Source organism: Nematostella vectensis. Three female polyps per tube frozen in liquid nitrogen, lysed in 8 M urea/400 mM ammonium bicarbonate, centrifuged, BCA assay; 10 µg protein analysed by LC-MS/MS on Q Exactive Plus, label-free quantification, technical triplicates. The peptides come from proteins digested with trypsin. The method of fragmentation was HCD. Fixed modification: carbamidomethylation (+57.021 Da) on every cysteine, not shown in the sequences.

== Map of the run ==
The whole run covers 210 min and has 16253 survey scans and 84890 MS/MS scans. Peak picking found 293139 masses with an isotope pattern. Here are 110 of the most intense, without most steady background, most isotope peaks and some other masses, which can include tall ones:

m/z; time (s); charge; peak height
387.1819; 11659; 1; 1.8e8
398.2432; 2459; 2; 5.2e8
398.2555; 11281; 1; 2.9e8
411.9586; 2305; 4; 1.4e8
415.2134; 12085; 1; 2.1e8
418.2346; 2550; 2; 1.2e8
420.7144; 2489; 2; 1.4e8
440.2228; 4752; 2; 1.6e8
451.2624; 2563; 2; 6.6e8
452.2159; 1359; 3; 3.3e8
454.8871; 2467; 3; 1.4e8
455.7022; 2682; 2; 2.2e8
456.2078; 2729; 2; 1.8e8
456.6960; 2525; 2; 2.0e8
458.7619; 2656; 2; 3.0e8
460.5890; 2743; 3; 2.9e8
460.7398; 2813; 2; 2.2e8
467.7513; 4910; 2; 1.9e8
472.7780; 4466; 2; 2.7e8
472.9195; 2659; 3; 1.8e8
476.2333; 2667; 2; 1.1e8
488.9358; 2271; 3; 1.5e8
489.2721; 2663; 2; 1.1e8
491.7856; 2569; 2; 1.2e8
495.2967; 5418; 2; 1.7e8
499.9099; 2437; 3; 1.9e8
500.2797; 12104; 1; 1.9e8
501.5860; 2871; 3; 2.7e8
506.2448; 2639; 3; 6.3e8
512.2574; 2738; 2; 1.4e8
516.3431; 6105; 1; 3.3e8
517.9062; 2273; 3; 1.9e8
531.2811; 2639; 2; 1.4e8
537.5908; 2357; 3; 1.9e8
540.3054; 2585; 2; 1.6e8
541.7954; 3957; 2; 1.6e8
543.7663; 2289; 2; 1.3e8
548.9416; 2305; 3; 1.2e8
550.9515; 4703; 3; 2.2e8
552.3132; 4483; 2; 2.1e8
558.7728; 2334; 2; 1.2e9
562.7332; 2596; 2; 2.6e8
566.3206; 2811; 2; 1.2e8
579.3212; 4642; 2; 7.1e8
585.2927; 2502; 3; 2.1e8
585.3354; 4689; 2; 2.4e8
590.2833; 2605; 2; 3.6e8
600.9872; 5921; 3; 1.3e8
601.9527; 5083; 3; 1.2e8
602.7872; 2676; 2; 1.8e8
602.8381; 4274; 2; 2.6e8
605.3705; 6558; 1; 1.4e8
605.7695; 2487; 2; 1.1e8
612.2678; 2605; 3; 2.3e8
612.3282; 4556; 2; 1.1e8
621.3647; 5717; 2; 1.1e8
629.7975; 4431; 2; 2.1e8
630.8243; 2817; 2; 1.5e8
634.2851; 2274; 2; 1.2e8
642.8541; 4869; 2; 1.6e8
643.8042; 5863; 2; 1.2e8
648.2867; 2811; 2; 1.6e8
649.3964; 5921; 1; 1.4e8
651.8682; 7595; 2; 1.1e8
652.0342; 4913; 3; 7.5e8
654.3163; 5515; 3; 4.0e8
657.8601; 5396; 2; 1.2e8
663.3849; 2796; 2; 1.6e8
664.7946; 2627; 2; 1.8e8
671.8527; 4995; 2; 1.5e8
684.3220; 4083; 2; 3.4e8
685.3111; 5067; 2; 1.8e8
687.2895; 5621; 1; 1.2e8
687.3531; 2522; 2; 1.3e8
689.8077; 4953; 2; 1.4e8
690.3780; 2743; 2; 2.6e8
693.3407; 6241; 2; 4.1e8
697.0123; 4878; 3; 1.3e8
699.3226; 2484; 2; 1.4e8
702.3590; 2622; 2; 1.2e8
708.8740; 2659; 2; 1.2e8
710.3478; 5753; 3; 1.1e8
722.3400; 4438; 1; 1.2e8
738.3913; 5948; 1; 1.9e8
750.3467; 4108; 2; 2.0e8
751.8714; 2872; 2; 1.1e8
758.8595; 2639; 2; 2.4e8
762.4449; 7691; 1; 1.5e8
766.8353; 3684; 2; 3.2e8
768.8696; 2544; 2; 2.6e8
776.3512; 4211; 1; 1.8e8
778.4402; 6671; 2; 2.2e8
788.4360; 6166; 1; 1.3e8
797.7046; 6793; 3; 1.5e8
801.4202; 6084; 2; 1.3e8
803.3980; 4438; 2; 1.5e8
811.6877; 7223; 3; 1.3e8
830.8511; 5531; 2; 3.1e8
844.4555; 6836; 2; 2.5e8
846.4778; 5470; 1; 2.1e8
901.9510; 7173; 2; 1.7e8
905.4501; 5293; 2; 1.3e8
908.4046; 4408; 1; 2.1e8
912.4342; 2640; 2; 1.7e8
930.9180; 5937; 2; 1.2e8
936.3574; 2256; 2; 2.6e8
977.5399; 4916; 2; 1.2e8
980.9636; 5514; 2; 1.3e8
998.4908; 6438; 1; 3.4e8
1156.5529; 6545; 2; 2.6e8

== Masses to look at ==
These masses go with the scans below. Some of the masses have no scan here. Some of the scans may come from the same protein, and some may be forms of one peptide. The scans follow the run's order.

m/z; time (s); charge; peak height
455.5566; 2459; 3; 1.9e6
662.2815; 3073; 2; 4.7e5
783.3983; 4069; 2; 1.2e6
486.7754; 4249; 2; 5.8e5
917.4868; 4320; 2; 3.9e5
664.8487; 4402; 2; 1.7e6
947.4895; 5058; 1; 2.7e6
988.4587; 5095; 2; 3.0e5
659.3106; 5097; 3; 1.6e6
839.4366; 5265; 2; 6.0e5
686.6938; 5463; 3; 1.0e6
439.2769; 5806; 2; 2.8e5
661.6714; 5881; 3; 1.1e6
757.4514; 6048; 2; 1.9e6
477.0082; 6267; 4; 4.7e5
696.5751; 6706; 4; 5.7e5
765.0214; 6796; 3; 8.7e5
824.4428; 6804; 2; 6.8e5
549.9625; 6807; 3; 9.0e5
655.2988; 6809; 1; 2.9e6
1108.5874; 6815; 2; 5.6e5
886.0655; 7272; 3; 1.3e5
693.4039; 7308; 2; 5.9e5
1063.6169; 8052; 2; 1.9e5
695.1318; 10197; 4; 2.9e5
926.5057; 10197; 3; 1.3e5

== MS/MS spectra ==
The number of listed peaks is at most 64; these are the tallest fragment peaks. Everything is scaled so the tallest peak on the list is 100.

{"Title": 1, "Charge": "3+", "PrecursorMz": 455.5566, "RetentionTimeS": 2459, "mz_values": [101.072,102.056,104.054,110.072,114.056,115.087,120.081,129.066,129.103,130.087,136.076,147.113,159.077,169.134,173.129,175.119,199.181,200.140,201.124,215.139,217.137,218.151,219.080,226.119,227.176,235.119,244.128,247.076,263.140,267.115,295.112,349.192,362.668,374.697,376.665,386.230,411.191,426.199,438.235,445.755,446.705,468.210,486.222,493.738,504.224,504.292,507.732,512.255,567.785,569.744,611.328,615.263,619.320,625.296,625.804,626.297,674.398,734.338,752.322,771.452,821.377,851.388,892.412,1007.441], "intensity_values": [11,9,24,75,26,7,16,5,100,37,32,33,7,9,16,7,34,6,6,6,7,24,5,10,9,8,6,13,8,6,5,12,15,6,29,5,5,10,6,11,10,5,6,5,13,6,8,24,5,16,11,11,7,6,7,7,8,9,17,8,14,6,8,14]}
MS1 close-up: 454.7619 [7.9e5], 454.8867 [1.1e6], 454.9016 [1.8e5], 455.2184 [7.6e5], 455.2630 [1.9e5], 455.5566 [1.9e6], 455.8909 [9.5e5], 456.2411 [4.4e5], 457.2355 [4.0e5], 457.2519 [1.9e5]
Peaks accounted for:
y1: 175.12
y4: 504.29
y5: 619.32
y6: 734.34
y7: 821.38
y7++: 411.19
y8: 892.41
y8++: 446.71
y9: 1007.44
y9++: 504.22
y10++: 569.74
b2: 227.18
a2: 199.18
M immonium: 104.05
Match: LLMDASDDNKSR
Est. probability: 99%
Alternatives: -
Protein: Uncharacterized protein (NEMVEDRAFT_v1g246748, A7SQE6)

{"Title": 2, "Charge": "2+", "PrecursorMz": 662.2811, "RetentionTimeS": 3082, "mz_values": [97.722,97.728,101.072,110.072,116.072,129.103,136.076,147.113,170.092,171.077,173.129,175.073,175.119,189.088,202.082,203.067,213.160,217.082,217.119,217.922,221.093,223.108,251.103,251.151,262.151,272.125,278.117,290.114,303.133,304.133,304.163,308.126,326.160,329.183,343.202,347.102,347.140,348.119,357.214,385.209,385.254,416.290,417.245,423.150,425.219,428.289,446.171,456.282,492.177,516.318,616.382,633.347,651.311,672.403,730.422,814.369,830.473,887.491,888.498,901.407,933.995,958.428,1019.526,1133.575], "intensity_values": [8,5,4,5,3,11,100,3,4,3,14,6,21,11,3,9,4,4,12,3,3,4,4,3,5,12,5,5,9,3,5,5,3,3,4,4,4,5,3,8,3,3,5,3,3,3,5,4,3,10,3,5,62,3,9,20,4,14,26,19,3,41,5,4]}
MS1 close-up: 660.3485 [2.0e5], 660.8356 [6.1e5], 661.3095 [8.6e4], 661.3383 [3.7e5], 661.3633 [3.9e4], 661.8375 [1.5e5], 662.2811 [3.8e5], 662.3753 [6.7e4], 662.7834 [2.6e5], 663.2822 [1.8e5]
Peaks accounted for:
y1: 175.12
y2: 262.15
y3: 425.22
y5: 651.31
y5++: 326.16
y6: 814.37
y7: 901.41
y8: 958.43
b2: 203.07
b4: 423.15
b3-H2O: 348.12
b5-H2O: 492.18
a2: 175.07
internal-YG: 221.09
internal-SY-CO: 223.11
internal-SY: 251.10
internal-SYG-H2O: 290.11
internal-SYG: 308.13
Y immonium: 136.08
Match: DSYGSYPEYSR
Est. probability: 99%
Alternatives: -
Protein: Uncharacterized protein (NEMVEDRAFT_v1g246748, A7SQE6)

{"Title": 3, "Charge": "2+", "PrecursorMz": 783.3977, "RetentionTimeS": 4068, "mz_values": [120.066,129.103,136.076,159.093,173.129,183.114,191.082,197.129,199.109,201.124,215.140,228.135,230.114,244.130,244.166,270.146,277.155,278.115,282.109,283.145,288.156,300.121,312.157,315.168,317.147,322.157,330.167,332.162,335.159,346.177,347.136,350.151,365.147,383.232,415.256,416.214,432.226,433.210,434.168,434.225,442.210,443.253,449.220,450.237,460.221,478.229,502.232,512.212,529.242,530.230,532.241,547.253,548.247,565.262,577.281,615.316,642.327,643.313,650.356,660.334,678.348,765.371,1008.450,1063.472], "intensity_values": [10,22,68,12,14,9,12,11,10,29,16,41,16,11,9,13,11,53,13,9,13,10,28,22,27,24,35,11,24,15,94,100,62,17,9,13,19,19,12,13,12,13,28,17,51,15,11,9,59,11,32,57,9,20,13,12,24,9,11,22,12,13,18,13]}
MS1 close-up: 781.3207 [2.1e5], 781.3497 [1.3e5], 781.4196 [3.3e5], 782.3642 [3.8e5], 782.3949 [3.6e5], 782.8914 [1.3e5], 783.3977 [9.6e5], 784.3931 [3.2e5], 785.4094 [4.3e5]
Peaks accounted for:
y9: 1008.45
b2: 215.14
y1-H2O: 129.10
y2-NH3: 244.13
b2-H2O: 197.13
Match: LTTQLTDSELDSNK selected as M+1
Est. probability: 45%
Alternatives: none of these (confidence 55%)
Protein: Uncharacterized protein (NEMVEDRAFT_v1g246748, A7SQE6), if the peptide is right

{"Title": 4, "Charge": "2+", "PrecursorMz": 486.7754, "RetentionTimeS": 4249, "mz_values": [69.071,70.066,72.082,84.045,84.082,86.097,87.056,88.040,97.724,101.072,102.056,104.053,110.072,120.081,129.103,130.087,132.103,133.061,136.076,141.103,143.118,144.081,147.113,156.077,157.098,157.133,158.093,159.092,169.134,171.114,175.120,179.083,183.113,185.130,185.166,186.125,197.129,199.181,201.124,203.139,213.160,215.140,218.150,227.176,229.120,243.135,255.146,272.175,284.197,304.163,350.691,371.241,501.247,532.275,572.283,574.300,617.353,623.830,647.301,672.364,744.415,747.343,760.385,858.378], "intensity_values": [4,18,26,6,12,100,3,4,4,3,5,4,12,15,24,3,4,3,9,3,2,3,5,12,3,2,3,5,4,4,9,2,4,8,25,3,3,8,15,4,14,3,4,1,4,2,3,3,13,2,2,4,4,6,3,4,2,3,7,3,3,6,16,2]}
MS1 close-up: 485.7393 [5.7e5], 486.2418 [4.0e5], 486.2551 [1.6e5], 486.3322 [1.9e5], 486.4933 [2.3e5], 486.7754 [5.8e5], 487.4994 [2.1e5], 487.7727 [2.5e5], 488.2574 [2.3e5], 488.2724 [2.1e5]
Peaks accounted for:
y1: 175.12
y2: 304.16
y4: 532.28
y5: 647.30
y6: 760.39
b2: 213.16
y1-NH3: 158.09
a2: 185.17
internal-ID-CO: 201.12
internal-ID: 229.12
V immonium: 72.08
E-H2O immonium: 84.05
L/I immonium: 86.10
D immonium: 88.04
E immonium: 102.06
Match: LVIDVEER
Est. probability: 75%
Alternatives: none of these (confidence 25%)
Protein: Uncharacterized protein (NEMVEDRAFT_v1g246748, A7SQE6), if the peptide is right

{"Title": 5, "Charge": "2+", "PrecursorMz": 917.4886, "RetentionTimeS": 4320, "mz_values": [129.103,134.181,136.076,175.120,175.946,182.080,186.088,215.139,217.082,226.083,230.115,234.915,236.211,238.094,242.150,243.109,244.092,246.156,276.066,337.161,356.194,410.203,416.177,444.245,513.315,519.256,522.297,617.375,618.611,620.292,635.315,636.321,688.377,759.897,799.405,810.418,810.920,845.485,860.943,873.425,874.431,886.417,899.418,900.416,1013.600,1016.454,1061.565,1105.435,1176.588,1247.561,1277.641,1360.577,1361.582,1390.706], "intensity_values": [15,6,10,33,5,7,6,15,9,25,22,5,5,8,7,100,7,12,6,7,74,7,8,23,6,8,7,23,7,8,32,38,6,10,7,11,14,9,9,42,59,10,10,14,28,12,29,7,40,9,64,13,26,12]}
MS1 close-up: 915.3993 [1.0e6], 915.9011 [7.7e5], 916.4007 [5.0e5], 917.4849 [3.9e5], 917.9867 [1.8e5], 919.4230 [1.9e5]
Peaks accounted for:
y1: 175.12
y5: 617.38
y7: 845.49
y9: 1061.57
y10: 1176.59
y11: 1277.64
y12: 1390.71
y13++: 759.90
y14++: 810.42
y15++: 860.94
b2: 215.14
b4: 444.25
y4-NH3: 513.32
y14++ isotope: 810.92
Match: LTTQLTDSELDSNKLR
Est. probability: 99%
Alternatives: -
Protein: Uncharacterized protein (NEMVEDRAFT_v1g246748, A7SQE6)

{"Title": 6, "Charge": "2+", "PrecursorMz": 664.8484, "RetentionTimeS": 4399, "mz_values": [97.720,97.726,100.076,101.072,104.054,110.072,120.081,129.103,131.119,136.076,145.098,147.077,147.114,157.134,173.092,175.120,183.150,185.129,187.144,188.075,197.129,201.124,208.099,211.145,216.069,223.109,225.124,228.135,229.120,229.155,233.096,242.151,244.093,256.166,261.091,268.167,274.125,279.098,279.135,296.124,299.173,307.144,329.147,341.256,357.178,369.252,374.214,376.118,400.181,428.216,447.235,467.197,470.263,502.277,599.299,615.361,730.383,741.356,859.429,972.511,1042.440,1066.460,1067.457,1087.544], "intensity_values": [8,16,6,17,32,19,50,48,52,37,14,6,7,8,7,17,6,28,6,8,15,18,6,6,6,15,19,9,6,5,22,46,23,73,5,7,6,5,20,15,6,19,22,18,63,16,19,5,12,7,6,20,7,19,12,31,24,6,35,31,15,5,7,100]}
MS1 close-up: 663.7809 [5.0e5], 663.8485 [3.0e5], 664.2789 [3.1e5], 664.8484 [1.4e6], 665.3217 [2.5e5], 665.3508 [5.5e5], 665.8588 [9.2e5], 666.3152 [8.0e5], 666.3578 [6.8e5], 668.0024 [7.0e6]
Peaks accounted for:
y1: 175.12
y3: 374.21
y4: 502.28
y5: 615.36
y6: 730.38
y7: 859.43
y8: 972.51
y9: 1087.54
b2: 242.15
b3: 357.18
b4: 470.26
b5: 599.30
b2-NH3: 225.12
internal-DLQA: 428.22
Q immonium: 101.07
Match: LQDLEDLQAQR
Est. probability: 99%
Alternatives: -
Protein: Uncharacterized protein (NEMVEDRAFT_v1g246748, A7SQE6)

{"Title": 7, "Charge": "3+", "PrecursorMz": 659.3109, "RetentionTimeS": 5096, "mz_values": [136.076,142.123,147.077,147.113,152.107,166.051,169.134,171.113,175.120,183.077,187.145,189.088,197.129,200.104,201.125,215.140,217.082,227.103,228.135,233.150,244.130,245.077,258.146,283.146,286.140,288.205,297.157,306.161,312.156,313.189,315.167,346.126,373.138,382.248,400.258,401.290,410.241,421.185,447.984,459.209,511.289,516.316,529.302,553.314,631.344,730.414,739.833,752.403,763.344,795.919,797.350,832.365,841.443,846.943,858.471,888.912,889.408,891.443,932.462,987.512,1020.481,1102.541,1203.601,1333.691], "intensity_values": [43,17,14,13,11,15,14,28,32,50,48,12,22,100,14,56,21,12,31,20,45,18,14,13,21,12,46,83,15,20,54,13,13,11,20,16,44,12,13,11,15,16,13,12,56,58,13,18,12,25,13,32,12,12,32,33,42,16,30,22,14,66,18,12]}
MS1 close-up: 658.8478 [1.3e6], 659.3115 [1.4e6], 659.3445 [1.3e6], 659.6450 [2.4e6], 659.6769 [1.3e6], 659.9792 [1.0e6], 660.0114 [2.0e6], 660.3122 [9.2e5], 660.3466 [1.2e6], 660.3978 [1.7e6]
Peaks accounted for:
y1: 175.12
y2: 306.16
y3: 421.19
y6: 763.34
y7: 891.44
y8: 1020.48
y14++: 832.37
y15++: 888.91
b2: 200.10
b3: 313.19
b2-NH3: 183.08
y15++ isotope: 889.41
Match: AQLADNDDLEKNLDDMR
Est. probability: 99%
Alternatives: -
Protein: Uncharacterized protein (NEMVEDRAFT_v1g246748, A7SQE6)

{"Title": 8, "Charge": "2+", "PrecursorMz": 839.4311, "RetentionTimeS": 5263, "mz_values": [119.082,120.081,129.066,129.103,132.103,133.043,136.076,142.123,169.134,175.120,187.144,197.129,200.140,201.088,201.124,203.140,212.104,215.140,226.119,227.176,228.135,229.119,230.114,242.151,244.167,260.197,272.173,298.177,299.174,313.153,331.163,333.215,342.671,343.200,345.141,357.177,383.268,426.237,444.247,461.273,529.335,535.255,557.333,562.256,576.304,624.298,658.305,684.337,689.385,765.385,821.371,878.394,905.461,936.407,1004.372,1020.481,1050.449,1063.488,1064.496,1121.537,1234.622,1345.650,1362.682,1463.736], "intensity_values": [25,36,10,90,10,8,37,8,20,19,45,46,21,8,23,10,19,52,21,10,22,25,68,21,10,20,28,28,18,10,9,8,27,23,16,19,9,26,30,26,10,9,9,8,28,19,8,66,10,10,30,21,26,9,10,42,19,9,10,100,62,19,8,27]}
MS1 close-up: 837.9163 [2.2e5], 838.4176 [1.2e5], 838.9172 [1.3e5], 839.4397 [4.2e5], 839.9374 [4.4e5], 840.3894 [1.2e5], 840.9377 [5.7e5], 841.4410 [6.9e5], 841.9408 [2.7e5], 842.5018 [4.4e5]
Against scan 5, this peptide measures about 156.12 Da lighter. Recurring here: that scan's b2 and b4. Moved by the same mass: that scan's y7 to 689.39 (y6 here), y9 to 905.46 (y8 here), y10 to 1020.48 (y9 here), y11 to 1121.54 (y10 here).
Peaks accounted for:
y1: 132.10
y2: 260.20
y4: 461.27
y5: 576.30
y6: 689.39
y8: 905.46
y9: 1020.48
y10: 1121.54
y11: 1234.62
y12: 1362.68
y13: 1463.74
b2: 215.14
b4: 444.25
b5: 557.33
y12-NH3: 1345.65
b2-H2O: 197.13
b3-H2O: 298.18
b4-H2O: 426.24
a2: 187.14
a5: 529.34
internal-LD-CO: 201.12
internal-TQ-H2O: 212.10
internal-LD: 229.12
internal-TQ: 230.11
internal-QL: 242.15
internal-TTQ-H2O: 313.15
internal-TTQ: 331.16
internal-TQL: 343.20
Match: LTTQLTDSELDSNKL
Est. probability: 90%
Alternatives: -
Protein: Uncharacterized protein (NEMVEDRAFT_v1g246748, A7SQE6)

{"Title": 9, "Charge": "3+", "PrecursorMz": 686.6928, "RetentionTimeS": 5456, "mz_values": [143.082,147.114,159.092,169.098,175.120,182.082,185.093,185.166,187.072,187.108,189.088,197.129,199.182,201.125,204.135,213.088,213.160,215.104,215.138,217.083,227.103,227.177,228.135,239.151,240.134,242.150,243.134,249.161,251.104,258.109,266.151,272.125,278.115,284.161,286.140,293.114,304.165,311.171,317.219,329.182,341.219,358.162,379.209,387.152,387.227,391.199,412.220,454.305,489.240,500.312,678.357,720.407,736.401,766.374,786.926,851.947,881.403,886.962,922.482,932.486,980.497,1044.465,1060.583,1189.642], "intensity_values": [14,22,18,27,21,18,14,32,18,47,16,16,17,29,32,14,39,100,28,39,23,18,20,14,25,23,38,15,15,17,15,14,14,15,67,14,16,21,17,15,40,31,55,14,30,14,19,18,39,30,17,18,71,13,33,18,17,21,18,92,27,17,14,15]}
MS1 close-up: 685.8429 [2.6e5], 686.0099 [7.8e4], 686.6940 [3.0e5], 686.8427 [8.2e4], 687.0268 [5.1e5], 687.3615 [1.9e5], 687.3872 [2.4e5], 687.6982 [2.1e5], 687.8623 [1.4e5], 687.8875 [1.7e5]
Peaks accounted for:
y1: 175.12
y3: 379.21
y5++: 304.17
y6: 720.41
y8: 932.49
y9: 1060.58
y13++: 736.40
y14++: 786.93
y16++: 886.96
y17++: 922.48
b2: 215.10
b3: 286.14
a2: 187.11
internal-DAA: 258.11
internal-PSV-H2O: 266.15
internal-AAE: 272.13
internal-PSV: 284.16
internal-DAAE: 387.15
internal-PSVQ: 412.22
Match: VDAAETPSVQKPDLIDGFR
Est. probability: 99%
Alternatives: -
Protein: Uncharacterized protein (NEMVEDRAFT_v1g246748, A7SQE6)

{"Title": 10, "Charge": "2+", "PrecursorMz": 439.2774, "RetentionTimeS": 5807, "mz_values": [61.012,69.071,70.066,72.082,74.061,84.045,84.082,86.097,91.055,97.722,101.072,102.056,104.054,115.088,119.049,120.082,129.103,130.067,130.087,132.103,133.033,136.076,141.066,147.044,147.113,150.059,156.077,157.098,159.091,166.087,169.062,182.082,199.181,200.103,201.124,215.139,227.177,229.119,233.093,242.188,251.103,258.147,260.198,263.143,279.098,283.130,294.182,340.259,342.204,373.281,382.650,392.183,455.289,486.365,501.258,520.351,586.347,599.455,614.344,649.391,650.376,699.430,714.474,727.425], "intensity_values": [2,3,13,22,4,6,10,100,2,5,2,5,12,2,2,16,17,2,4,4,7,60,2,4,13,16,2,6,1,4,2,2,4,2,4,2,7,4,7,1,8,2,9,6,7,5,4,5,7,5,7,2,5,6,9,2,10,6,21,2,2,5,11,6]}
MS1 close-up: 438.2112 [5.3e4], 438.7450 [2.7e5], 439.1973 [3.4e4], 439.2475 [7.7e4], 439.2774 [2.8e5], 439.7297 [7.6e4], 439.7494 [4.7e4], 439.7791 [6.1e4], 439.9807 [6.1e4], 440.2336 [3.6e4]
Peaks accounted for:
y1: 147.11
y2: 260.20
y3: 373.28
y4: 486.37
y5: 599.46
y6: 714.47
b2: 279.10
b3: 392.18
y1-H2O: 129.10
y1-NH3: 130.09
y2-H2O: 242.19
a2: 251.10
internal-IL-CO: 199.18
internal-DI-CO: 201.12
internal-IL: 227.18
internal-DI: 229.12
internal-ILL: 340.26
internal-DIL: 342.20
internal-DILL: 455.29
K-NH3 immonium: 84.08
L/I immonium: 86.10
Y immonium: 136.08
Match: YDILLIK
Est. probability: 99%
Alternatives: -
Protein: Uncharacterized protein (NEMVEDRAFT_v1g246748, A7SQE6)

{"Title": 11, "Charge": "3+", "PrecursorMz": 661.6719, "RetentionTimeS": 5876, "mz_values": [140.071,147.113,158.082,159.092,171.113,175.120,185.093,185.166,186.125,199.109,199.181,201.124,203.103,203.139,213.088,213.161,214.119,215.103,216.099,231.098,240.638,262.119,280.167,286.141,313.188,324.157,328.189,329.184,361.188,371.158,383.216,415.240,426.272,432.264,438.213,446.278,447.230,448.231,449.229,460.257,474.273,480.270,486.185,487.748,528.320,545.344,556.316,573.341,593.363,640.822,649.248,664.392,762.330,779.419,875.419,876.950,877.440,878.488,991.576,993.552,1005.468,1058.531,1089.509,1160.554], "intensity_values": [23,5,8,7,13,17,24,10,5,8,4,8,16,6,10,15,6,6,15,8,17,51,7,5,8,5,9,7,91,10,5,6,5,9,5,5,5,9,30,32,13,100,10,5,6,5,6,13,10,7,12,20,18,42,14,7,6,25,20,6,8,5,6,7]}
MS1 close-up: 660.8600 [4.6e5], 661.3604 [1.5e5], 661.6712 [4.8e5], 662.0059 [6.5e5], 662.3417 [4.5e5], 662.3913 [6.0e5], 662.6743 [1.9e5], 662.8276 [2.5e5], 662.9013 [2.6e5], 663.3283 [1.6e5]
Peaks accounted for:
y1: 175.12
y3: 383.22
y4: 480.27
y4++: 240.64
y6: 664.39
y7: 779.42
y8: 878.49
y9: 991.58
y16++: 876.95
b2: 231.10
b2-H2O: 213.09
a2: 203.10
internal-VDA: 286.14
internal-LVD: 328.19
internal-PTGD: 371.16
internal-PTGDD: 486.19
internal-PTGDDY: 649.25
Match: ETPTGDDYILVDAIPAHR
Est. probability: 99%
Alternatives: -
Protein: Uncharacterized protein (NEMVEDRAFT_v1g246748, A7SQE6)

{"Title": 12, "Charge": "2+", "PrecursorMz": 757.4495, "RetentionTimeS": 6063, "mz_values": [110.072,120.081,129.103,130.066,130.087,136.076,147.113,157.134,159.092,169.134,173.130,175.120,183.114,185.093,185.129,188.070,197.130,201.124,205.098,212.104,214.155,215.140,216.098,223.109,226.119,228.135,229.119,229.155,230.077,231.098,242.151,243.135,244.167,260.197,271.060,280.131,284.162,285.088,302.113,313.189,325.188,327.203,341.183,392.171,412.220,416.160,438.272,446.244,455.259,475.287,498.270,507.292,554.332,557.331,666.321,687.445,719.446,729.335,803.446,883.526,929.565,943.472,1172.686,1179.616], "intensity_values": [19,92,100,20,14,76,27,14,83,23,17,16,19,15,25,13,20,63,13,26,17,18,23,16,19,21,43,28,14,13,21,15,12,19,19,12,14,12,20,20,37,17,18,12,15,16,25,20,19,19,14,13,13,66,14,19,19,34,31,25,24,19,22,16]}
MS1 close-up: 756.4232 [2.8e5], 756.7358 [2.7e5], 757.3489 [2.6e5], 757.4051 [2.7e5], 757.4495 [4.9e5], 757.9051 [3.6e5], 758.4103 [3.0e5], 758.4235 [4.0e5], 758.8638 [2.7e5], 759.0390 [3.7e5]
Peaks accounted for:
y1: 147.11
y2: 260.20
y4: 475.29
y6: 687.45
y8: 929.57
y10: 1172.69
b2: 229.12
y1-H2O: 129.10
y1-NH3: 130.09
b8-NH3++: 455.26
a2: 201.12
Match: DLIDKEIVISQLK
Est. probability: 99%
Alternatives: -
Protein: Uncharacterized protein (NEMVEDRAFT_v1g246748, A7SQE6)

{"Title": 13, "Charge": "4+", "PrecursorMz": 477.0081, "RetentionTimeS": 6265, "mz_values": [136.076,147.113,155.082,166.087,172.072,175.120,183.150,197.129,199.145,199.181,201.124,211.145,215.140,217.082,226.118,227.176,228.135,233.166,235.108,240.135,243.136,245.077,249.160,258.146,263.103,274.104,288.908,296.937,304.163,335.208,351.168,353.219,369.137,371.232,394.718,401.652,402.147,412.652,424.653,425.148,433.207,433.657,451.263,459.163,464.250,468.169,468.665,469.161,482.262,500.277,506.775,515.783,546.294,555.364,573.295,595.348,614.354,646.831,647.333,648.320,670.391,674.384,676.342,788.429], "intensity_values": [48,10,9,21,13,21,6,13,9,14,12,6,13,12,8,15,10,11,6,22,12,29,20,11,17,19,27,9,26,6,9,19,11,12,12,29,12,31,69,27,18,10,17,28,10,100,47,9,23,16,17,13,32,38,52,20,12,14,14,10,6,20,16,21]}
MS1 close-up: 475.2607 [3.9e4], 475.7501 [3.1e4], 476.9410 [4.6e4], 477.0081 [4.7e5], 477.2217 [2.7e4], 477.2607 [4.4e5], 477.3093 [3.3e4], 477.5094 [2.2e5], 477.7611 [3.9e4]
Peaks accounted for:
y1: 175.12
y2: 304.16
y3: 433.21
y4: 546.29
y5: 674.38
y6: 788.43
y6++: 394.72
y7++: 451.26
y8++: 515.78
y9++: 573.30
y10++: 646.83
b2: 258.15
b3: 371.23
b4: 500.28
y8-H2O++: 506.78
b2-H2O: 240.14
b3-H2O: 353.22
b4-H2O: 482.26
b5-H2O: 595.35
y10++ isotope: 647.33
Match: EKIEIFDELNKLEER
Est. probability: 99%
Alternatives: -
Protein: Uncharacterized protein (NEMVEDRAFT_v1g246748, A7SQE6)

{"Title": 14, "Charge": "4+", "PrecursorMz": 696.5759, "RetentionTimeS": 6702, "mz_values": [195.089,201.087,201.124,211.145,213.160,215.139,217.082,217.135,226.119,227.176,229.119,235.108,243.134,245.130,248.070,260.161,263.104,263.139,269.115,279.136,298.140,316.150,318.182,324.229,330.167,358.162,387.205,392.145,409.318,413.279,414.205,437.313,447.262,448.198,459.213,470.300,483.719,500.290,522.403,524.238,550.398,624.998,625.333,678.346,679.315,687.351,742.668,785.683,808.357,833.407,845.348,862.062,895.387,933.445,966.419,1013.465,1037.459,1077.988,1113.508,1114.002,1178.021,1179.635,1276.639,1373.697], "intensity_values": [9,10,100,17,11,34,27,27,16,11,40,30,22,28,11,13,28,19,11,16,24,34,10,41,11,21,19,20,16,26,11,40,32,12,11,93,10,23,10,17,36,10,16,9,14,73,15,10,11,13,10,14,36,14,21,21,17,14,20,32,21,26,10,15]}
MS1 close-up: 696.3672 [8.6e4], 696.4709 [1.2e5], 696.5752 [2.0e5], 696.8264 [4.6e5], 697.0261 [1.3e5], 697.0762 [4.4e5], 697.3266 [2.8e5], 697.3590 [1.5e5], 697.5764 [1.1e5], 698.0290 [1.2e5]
Peaks accounted for:
y5: 679.32
y6: 808.36
y7: 895.39
y7++: 448.20
y8: 966.42
y8++: 483.72
y9: 1037.46
y14++: 833.41
y16++: 933.45
y17++: 1013.47
y18++: 1077.99
y19++: 1113.51
y19+++: 742.67
y20++: 1178.02
y20+++: 785.68
b2: 201.12
b3: 316.15
b3-H2O: 298.14
internal-TDL: 330.17
internal-DLE: 358.16
internal-MLAA: 387.21
internal-TDLE: 459.21
y19++ isotope: 1114.00
Match: VTDLEAECAELRDMLAASEDECKK
Est. probability: 99%
Alternatives: -
Protein: Uncharacterized protein (NEMVEDRAFT_v1g246748, A7SQE6)

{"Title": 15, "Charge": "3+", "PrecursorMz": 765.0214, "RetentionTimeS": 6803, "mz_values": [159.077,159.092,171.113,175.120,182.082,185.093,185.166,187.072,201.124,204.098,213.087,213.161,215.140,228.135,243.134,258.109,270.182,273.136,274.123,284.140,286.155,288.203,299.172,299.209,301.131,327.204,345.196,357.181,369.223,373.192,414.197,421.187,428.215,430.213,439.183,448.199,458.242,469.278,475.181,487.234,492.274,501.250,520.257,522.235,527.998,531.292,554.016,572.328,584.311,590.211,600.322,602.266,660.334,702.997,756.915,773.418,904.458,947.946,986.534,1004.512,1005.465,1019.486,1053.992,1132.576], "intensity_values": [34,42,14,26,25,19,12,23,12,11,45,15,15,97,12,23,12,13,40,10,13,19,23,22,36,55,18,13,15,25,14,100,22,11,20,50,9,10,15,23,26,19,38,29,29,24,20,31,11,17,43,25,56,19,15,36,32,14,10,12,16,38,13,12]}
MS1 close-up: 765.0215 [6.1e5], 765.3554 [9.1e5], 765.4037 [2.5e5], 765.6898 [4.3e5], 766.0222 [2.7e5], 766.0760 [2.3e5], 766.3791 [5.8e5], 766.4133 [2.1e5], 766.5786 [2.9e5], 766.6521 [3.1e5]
Peaks accounted for:
y1: 175.12
y2: 288.20
y4: 531.29
y5: 660.33
y6: 773.42
y7: 904.46
y8: 1019.49
y9: 1132.58
y15++: 947.95
y16++: 1005.47
y17++: 1053.99
y17+++: 703.00
b2: 187.07
a2: 159.08
internal-QLD: 357.18
internal-PDFD: 475.18
internal-PDFDD: 590.21
Match: GEPDFDDKEQLDMLENELR
Est. probability: 99%
Alternatives: -
Protein: Uncharacterized protein (NEMVEDRAFT_v1g246748, A7SQE6)

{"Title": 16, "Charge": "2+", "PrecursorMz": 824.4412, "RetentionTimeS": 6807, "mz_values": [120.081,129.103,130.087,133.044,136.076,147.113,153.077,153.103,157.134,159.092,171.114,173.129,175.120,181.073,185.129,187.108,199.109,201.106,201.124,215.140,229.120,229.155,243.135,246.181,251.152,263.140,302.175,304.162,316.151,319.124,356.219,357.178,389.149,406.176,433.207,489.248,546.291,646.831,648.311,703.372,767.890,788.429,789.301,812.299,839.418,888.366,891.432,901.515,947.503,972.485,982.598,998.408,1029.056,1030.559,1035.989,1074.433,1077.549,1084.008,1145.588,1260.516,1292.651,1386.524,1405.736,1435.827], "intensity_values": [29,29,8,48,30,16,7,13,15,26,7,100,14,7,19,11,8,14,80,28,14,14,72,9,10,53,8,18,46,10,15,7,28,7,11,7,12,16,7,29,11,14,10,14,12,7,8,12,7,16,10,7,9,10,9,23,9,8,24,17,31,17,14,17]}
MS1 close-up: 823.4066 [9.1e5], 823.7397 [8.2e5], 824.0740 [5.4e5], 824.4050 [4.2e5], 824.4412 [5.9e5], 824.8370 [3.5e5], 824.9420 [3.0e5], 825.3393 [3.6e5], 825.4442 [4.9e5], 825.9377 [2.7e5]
Against scan 13, the neutral mass is about 257.14 Da lighter. Shared peaks include scan 13's y1, y2, y3, y4, y6 and y10++. Moved by the same mass: scan 13's b4 to 243.14 (b2 here).
Peaks accounted for:
y1: 175.12
y2: 304.16
y3: 433.21
y4: 546.29
y6: 788.43
y7: 901.52
y8: 1030.56
y9: 1145.59
y10: 1292.65
y10++: 646.83
y11: 1405.74
y11++: 703.37
y12++: 767.89
b2: 243.14
b3: 356.22
a2: 215.14
internal-ELN: 357.18
F immonium: 120.08
Match: IEIFDELNKLEER
Est. probability: 99%
Alternatives: -
Protein: Uncharacterized protein (NEMVEDRAFT_v1g246748, A7SQE6)

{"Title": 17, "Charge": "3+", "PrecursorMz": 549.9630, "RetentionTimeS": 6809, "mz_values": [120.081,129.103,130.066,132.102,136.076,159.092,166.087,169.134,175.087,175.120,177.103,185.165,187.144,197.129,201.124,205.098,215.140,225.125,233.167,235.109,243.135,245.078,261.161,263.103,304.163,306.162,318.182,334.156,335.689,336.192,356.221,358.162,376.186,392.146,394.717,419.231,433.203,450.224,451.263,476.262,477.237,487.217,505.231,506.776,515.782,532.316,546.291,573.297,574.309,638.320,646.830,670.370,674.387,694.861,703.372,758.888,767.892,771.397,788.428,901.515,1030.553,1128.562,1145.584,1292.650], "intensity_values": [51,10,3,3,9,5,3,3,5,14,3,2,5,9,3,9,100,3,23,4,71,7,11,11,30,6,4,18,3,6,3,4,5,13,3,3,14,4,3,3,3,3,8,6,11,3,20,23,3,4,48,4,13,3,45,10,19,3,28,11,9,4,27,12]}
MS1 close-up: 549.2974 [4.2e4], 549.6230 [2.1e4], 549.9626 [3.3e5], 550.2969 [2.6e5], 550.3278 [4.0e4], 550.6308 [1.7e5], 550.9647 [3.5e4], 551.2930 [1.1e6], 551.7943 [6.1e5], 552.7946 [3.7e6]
Same neutral mass as scan 16, at another charge and at about the same time. Recurring here: scan 16's y6, y7, y8, y9, y10, y10++, y11++ and y12++.
Peaks accounted for:
y1: 175.12
y2: 304.16
y3: 433.20
y4: 546.29
y5: 674.39
y6: 788.43
y6++: 394.72
y7: 901.52
y7++: 451.26
y8: 1030.55
y8++: 515.78
y9: 1145.58
y9++: 573.30
y10: 1292.65
y10++: 646.83
y11++: 703.37
y12++: 767.89
b2: 243.14
b3: 356.22
y6-NH3: 771.40
y8-H2O++: 506.78
y9-NH3: 1128.56
y10-NH3++: 638.32
y11-NH3++: 694.86
y12-H2O++: 758.89
b2-H2O: 225.13
a2: 215.14
internal-IF-CO: 233.17
internal-FD-CO: 235.11
internal-DE: 245.08
internal-IF: 261.16
internal-FD: 263.10
internal-DEL: 358.16
internal-IFD: 376.19
internal-FDE: 392.15
internal-EIFD: 505.23
F immonium: 120.08
Match: IEIFDELNKLEER
Est. probability: 99%
Alternatives: -
Protein: Uncharacterized protein (NEMVEDRAFT_v1g246748, A7SQE6)

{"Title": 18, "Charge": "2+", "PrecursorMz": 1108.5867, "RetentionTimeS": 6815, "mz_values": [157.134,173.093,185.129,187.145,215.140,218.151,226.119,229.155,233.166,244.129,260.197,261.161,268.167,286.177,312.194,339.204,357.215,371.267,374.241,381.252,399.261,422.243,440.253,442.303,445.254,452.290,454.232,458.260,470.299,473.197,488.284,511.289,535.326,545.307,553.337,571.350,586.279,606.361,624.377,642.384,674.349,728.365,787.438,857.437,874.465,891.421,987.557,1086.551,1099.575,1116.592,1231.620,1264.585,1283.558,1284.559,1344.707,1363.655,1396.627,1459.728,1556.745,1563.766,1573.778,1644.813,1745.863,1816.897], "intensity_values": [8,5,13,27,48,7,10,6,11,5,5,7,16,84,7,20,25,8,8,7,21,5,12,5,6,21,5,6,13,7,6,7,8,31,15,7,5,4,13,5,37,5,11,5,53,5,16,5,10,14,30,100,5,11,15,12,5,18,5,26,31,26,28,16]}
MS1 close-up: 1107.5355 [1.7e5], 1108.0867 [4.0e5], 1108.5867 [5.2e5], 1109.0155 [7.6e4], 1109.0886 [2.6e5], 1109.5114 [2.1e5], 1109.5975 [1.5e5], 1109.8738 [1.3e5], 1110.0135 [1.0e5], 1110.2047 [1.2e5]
Peaks accounted for:
y9: 1116.59
y10: 1231.62
y11: 1344.71
b9: 1099.58
Match: LHKDYITIDDELQNVRSR selected as M+1
Est. probability: 55%
Alternatives: none of these (confidence 45%)
Protein: Uncharacterized protein (NEMVEDRAFT_v1g246748, A7SQE6), if the peptide is right

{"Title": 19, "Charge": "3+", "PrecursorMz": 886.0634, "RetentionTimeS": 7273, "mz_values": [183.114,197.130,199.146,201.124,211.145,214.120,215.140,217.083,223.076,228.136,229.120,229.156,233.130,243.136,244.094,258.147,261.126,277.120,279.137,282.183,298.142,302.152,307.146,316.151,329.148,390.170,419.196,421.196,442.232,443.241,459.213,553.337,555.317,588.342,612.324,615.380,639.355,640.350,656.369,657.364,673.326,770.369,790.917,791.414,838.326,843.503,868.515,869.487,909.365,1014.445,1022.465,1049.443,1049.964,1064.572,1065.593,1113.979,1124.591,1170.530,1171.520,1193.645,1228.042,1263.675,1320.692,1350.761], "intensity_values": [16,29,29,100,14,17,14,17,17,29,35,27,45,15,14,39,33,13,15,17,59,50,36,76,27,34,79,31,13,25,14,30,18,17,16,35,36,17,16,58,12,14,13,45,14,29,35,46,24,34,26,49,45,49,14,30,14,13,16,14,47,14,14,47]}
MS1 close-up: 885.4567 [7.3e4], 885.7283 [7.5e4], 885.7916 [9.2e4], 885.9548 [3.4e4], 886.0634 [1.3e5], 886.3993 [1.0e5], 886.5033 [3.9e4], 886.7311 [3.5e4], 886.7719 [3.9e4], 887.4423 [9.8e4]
Peaks accounted for:
y2: 307.15
y7: 838.33
y8: 909.37
y9: 1022.47
y18++: 1049.44
y19++: 1113.98
y20++: 1170.53
y21++: 1228.04
b2: 201.12
b3: 316.15
b2-H2O: 183.11
b3-H2O: 298.14
internal-TDLE: 459.21
Match: VTDLEAECAELRDMLAASEDECK selected as M+1
Est. probability: 90%
Alternatives: -
Protein: Uncharacterized protein (NEMVEDRAFT_v1g246748, A7SQE6)

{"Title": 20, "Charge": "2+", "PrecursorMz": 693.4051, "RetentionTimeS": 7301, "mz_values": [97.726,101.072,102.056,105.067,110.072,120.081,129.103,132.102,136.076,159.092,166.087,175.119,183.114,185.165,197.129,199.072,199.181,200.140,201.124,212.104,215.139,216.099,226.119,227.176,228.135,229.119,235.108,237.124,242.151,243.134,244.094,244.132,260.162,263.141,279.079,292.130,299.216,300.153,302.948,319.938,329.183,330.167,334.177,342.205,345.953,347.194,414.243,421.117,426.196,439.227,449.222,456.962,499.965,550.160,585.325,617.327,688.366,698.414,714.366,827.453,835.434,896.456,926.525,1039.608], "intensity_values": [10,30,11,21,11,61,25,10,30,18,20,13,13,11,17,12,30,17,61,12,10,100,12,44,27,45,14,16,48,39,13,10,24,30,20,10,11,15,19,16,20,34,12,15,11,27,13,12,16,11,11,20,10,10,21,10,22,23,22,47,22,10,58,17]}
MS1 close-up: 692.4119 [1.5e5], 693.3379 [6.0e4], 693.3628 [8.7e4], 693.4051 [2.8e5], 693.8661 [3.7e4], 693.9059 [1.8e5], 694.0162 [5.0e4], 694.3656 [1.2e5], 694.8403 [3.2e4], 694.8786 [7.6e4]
Peaks accounted for:
y1: 132.10
y2: 260.16
y3: 347.19
b2: 229.12
b3: 342.21
b5: 585.33
b6: 714.37
b7: 827.45
b8: 926.53
b9: 1039.61
y2-H2O: 242.15
y2-NH3: 243.13
y3-H2O: 329.18
y3-NH3: 330.17
a2: 201.12
Q immonium: 101.07
E immonium: 102.06
Match: DLIDKEIVISQL
Est. probability: 99%
Alternatives: -
Protein: Uncharacterized protein (NEMVEDRAFT_v1g246748, A7SQE6)

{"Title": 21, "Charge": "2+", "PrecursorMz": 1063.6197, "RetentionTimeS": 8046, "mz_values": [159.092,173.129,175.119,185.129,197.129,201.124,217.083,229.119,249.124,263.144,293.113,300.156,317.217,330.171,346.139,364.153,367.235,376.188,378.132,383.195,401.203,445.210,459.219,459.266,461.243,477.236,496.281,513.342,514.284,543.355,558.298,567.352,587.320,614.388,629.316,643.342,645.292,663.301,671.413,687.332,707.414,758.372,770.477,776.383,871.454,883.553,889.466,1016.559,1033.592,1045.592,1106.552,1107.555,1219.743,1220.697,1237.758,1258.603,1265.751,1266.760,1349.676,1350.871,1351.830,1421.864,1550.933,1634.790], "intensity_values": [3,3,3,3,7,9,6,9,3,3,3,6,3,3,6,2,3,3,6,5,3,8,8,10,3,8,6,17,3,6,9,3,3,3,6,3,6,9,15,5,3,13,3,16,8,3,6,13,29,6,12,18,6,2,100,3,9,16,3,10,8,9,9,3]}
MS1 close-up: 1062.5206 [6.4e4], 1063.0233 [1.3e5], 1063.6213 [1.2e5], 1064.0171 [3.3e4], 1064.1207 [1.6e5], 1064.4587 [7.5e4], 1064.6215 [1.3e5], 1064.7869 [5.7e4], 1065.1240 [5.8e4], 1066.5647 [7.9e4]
Peaks accounted for:
y3: 317.22
y5: 513.34
y6: 614.39
y7: 671.41
y8: 770.48
y9: 883.55
y13: 1237.76
y15: 1421.86
y16: 1550.93
b2: 229.12
b3: 376.19
b4: 477.24
b7: 776.38
b8: 889.47
y13-H2O: 1219.74
b4-H2O: 459.22
b5-H2O: 558.30
b6-H2O: 687.33
b7-H2O: 758.37
b8-H2O: 871.45
a2: 201.12
internal-AL: 185.13
internal-PV: 197.13
internal-FT: 249.12
internal-VEA: 300.16
internal-DFT-H2O: 346.14
internal-DFT: 364.15
internal-PVAV: 367.24
internal-TVEA: 401.20
internal-PGTVLV: 567.35
Match: LDFTVEALPGTVLVGTPVAVK
Est. probability: 99%
Alternatives: -
Protein: Uncharacterized protein (NEMVEDRAFT_v1g246748, A7SQE6)

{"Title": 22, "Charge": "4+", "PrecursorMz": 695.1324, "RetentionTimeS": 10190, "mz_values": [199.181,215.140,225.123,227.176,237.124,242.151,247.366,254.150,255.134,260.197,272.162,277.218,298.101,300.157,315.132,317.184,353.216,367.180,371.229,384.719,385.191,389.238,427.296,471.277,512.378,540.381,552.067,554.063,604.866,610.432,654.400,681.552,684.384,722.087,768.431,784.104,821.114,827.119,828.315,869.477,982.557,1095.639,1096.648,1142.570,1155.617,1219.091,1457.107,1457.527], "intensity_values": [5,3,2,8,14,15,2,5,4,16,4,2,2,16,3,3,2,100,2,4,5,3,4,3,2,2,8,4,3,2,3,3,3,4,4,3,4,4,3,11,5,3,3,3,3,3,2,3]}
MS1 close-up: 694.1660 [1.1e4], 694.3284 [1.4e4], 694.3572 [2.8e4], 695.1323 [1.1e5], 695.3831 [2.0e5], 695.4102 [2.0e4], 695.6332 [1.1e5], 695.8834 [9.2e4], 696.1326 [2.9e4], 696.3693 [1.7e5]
Peaks accounted for:
y2: 260.20
y3: 389.24
y6: 768.43
y6++: 384.72
y7: 869.48
y8: 982.56
y9: 1095.64
y10++: 604.87
y11++: 654.40
y17+++: 684.38
y18+++: 722.09
y20+++: 784.10
b3: 300.16
y3-H2O: 371.23
a3: 272.16
internal-QGE: 315.13
y9 isotope: 1096.65
Match: DALQGEIEDLEKEVIILTHEIELK
Est. probability: 99%
Alternatives: -
Protein: Uncharacterized protein (NEMVEDRAFT_v1g246748, A7SQE6)

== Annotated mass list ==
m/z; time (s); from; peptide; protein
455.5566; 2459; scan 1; LLMDASDDNKSR; Uncharacterized protein (A7SQE6)
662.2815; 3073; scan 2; DSYGSYPEYSR; Uncharacterized protein (A7SQE6)
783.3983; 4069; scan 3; LTTQLTDSELDSNK selected as M+1 (only a guess); Uncharacterized protein (A7SQE6), if the peptide is right
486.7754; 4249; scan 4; LVIDVEER (uncertain); Uncharacterized protein (A7SQE6), if the peptide is right
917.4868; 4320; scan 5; LTTQLTDSELDSNKLR; Uncharacterized protein (A7SQE6)
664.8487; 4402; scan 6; LQDLEDLQAQR; Uncharacterized protein (A7SQE6)
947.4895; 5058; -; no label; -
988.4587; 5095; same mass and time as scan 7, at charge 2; AQLADNDDLEKNLDDMR; Uncharacterized protein (A7SQE6)
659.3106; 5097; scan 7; AQLADNDDLEKNLDDMR; Uncharacterized protein (A7SQE6)
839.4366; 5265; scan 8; LTTQLTDSELDSNKL; Uncharacterized protein (A7SQE6)
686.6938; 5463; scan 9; VDAAETPSVQKPDLIDGFR; Uncharacterized protein (A7SQE6)
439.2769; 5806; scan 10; YDILLIK; Uncharacterized protein (A7SQE6)
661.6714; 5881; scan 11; ETPTGDDYILVDAIPAHR; Uncharacterized protein (A7SQE6)
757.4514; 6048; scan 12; DLIDKEIVISQLK; Uncharacterized protein (A7SQE6)
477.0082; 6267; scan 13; EKIEIFDELNKLEER; Uncharacterized protein (A7SQE6)
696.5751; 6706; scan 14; VTDLEAECAELRDMLAASEDECKK; Uncharacterized protein (A7SQE6)
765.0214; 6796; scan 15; GEPDFDDKEQLDMLENELR; Uncharacterized protein (A7SQE6)
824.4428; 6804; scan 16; IEIFDELNKLEER; Uncharacterized protein (A7SQE6)
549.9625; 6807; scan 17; IEIFDELNKLEER; Uncharacterized protein (A7SQE6)
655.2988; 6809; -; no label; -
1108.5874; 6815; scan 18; LHKDYITIDDELQNVRSR selected as M+1 (uncertain); Uncharacterized protein (A7SQE6), if the peptide is right
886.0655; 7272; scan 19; VTDLEAECAELRDMLAASEDECK selected as M+1; Uncharacterized protein (A7SQE6)
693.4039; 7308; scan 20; DLIDKEIVISQL; Uncharacterized protein (A7SQE6)
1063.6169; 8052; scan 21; LDFTVEALPGTVLVGTPVAVK; Uncharacterized protein (A7SQE6)
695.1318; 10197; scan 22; DALQGEIEDLEKEVIILTHEIELK; Uncharacterized protein (A7SQE6)
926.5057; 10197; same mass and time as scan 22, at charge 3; DALQGEIEDLEKEVIILTHEIELK; Uncharacterized protein (A7SQE6)

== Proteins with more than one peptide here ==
- Scans 1, 2, 5, 6, 7, 8, 9, 10, 11, 12, 13, 14, 15, 16, 17, 19, 20, 21 and 22: 18 peptides of Uncharacterized protein (NEMVEDRAFT_v1g246748, A7SQE6). These scans cover residues 183-198, 201-224, 302-327, 409-425, 631-649, 732-744, 888-894, 1091-1126, 1226-1265, 1311-1328 and 1528-1538 of its 1604 residues. Scans 3, 4 and 18 may belong here too.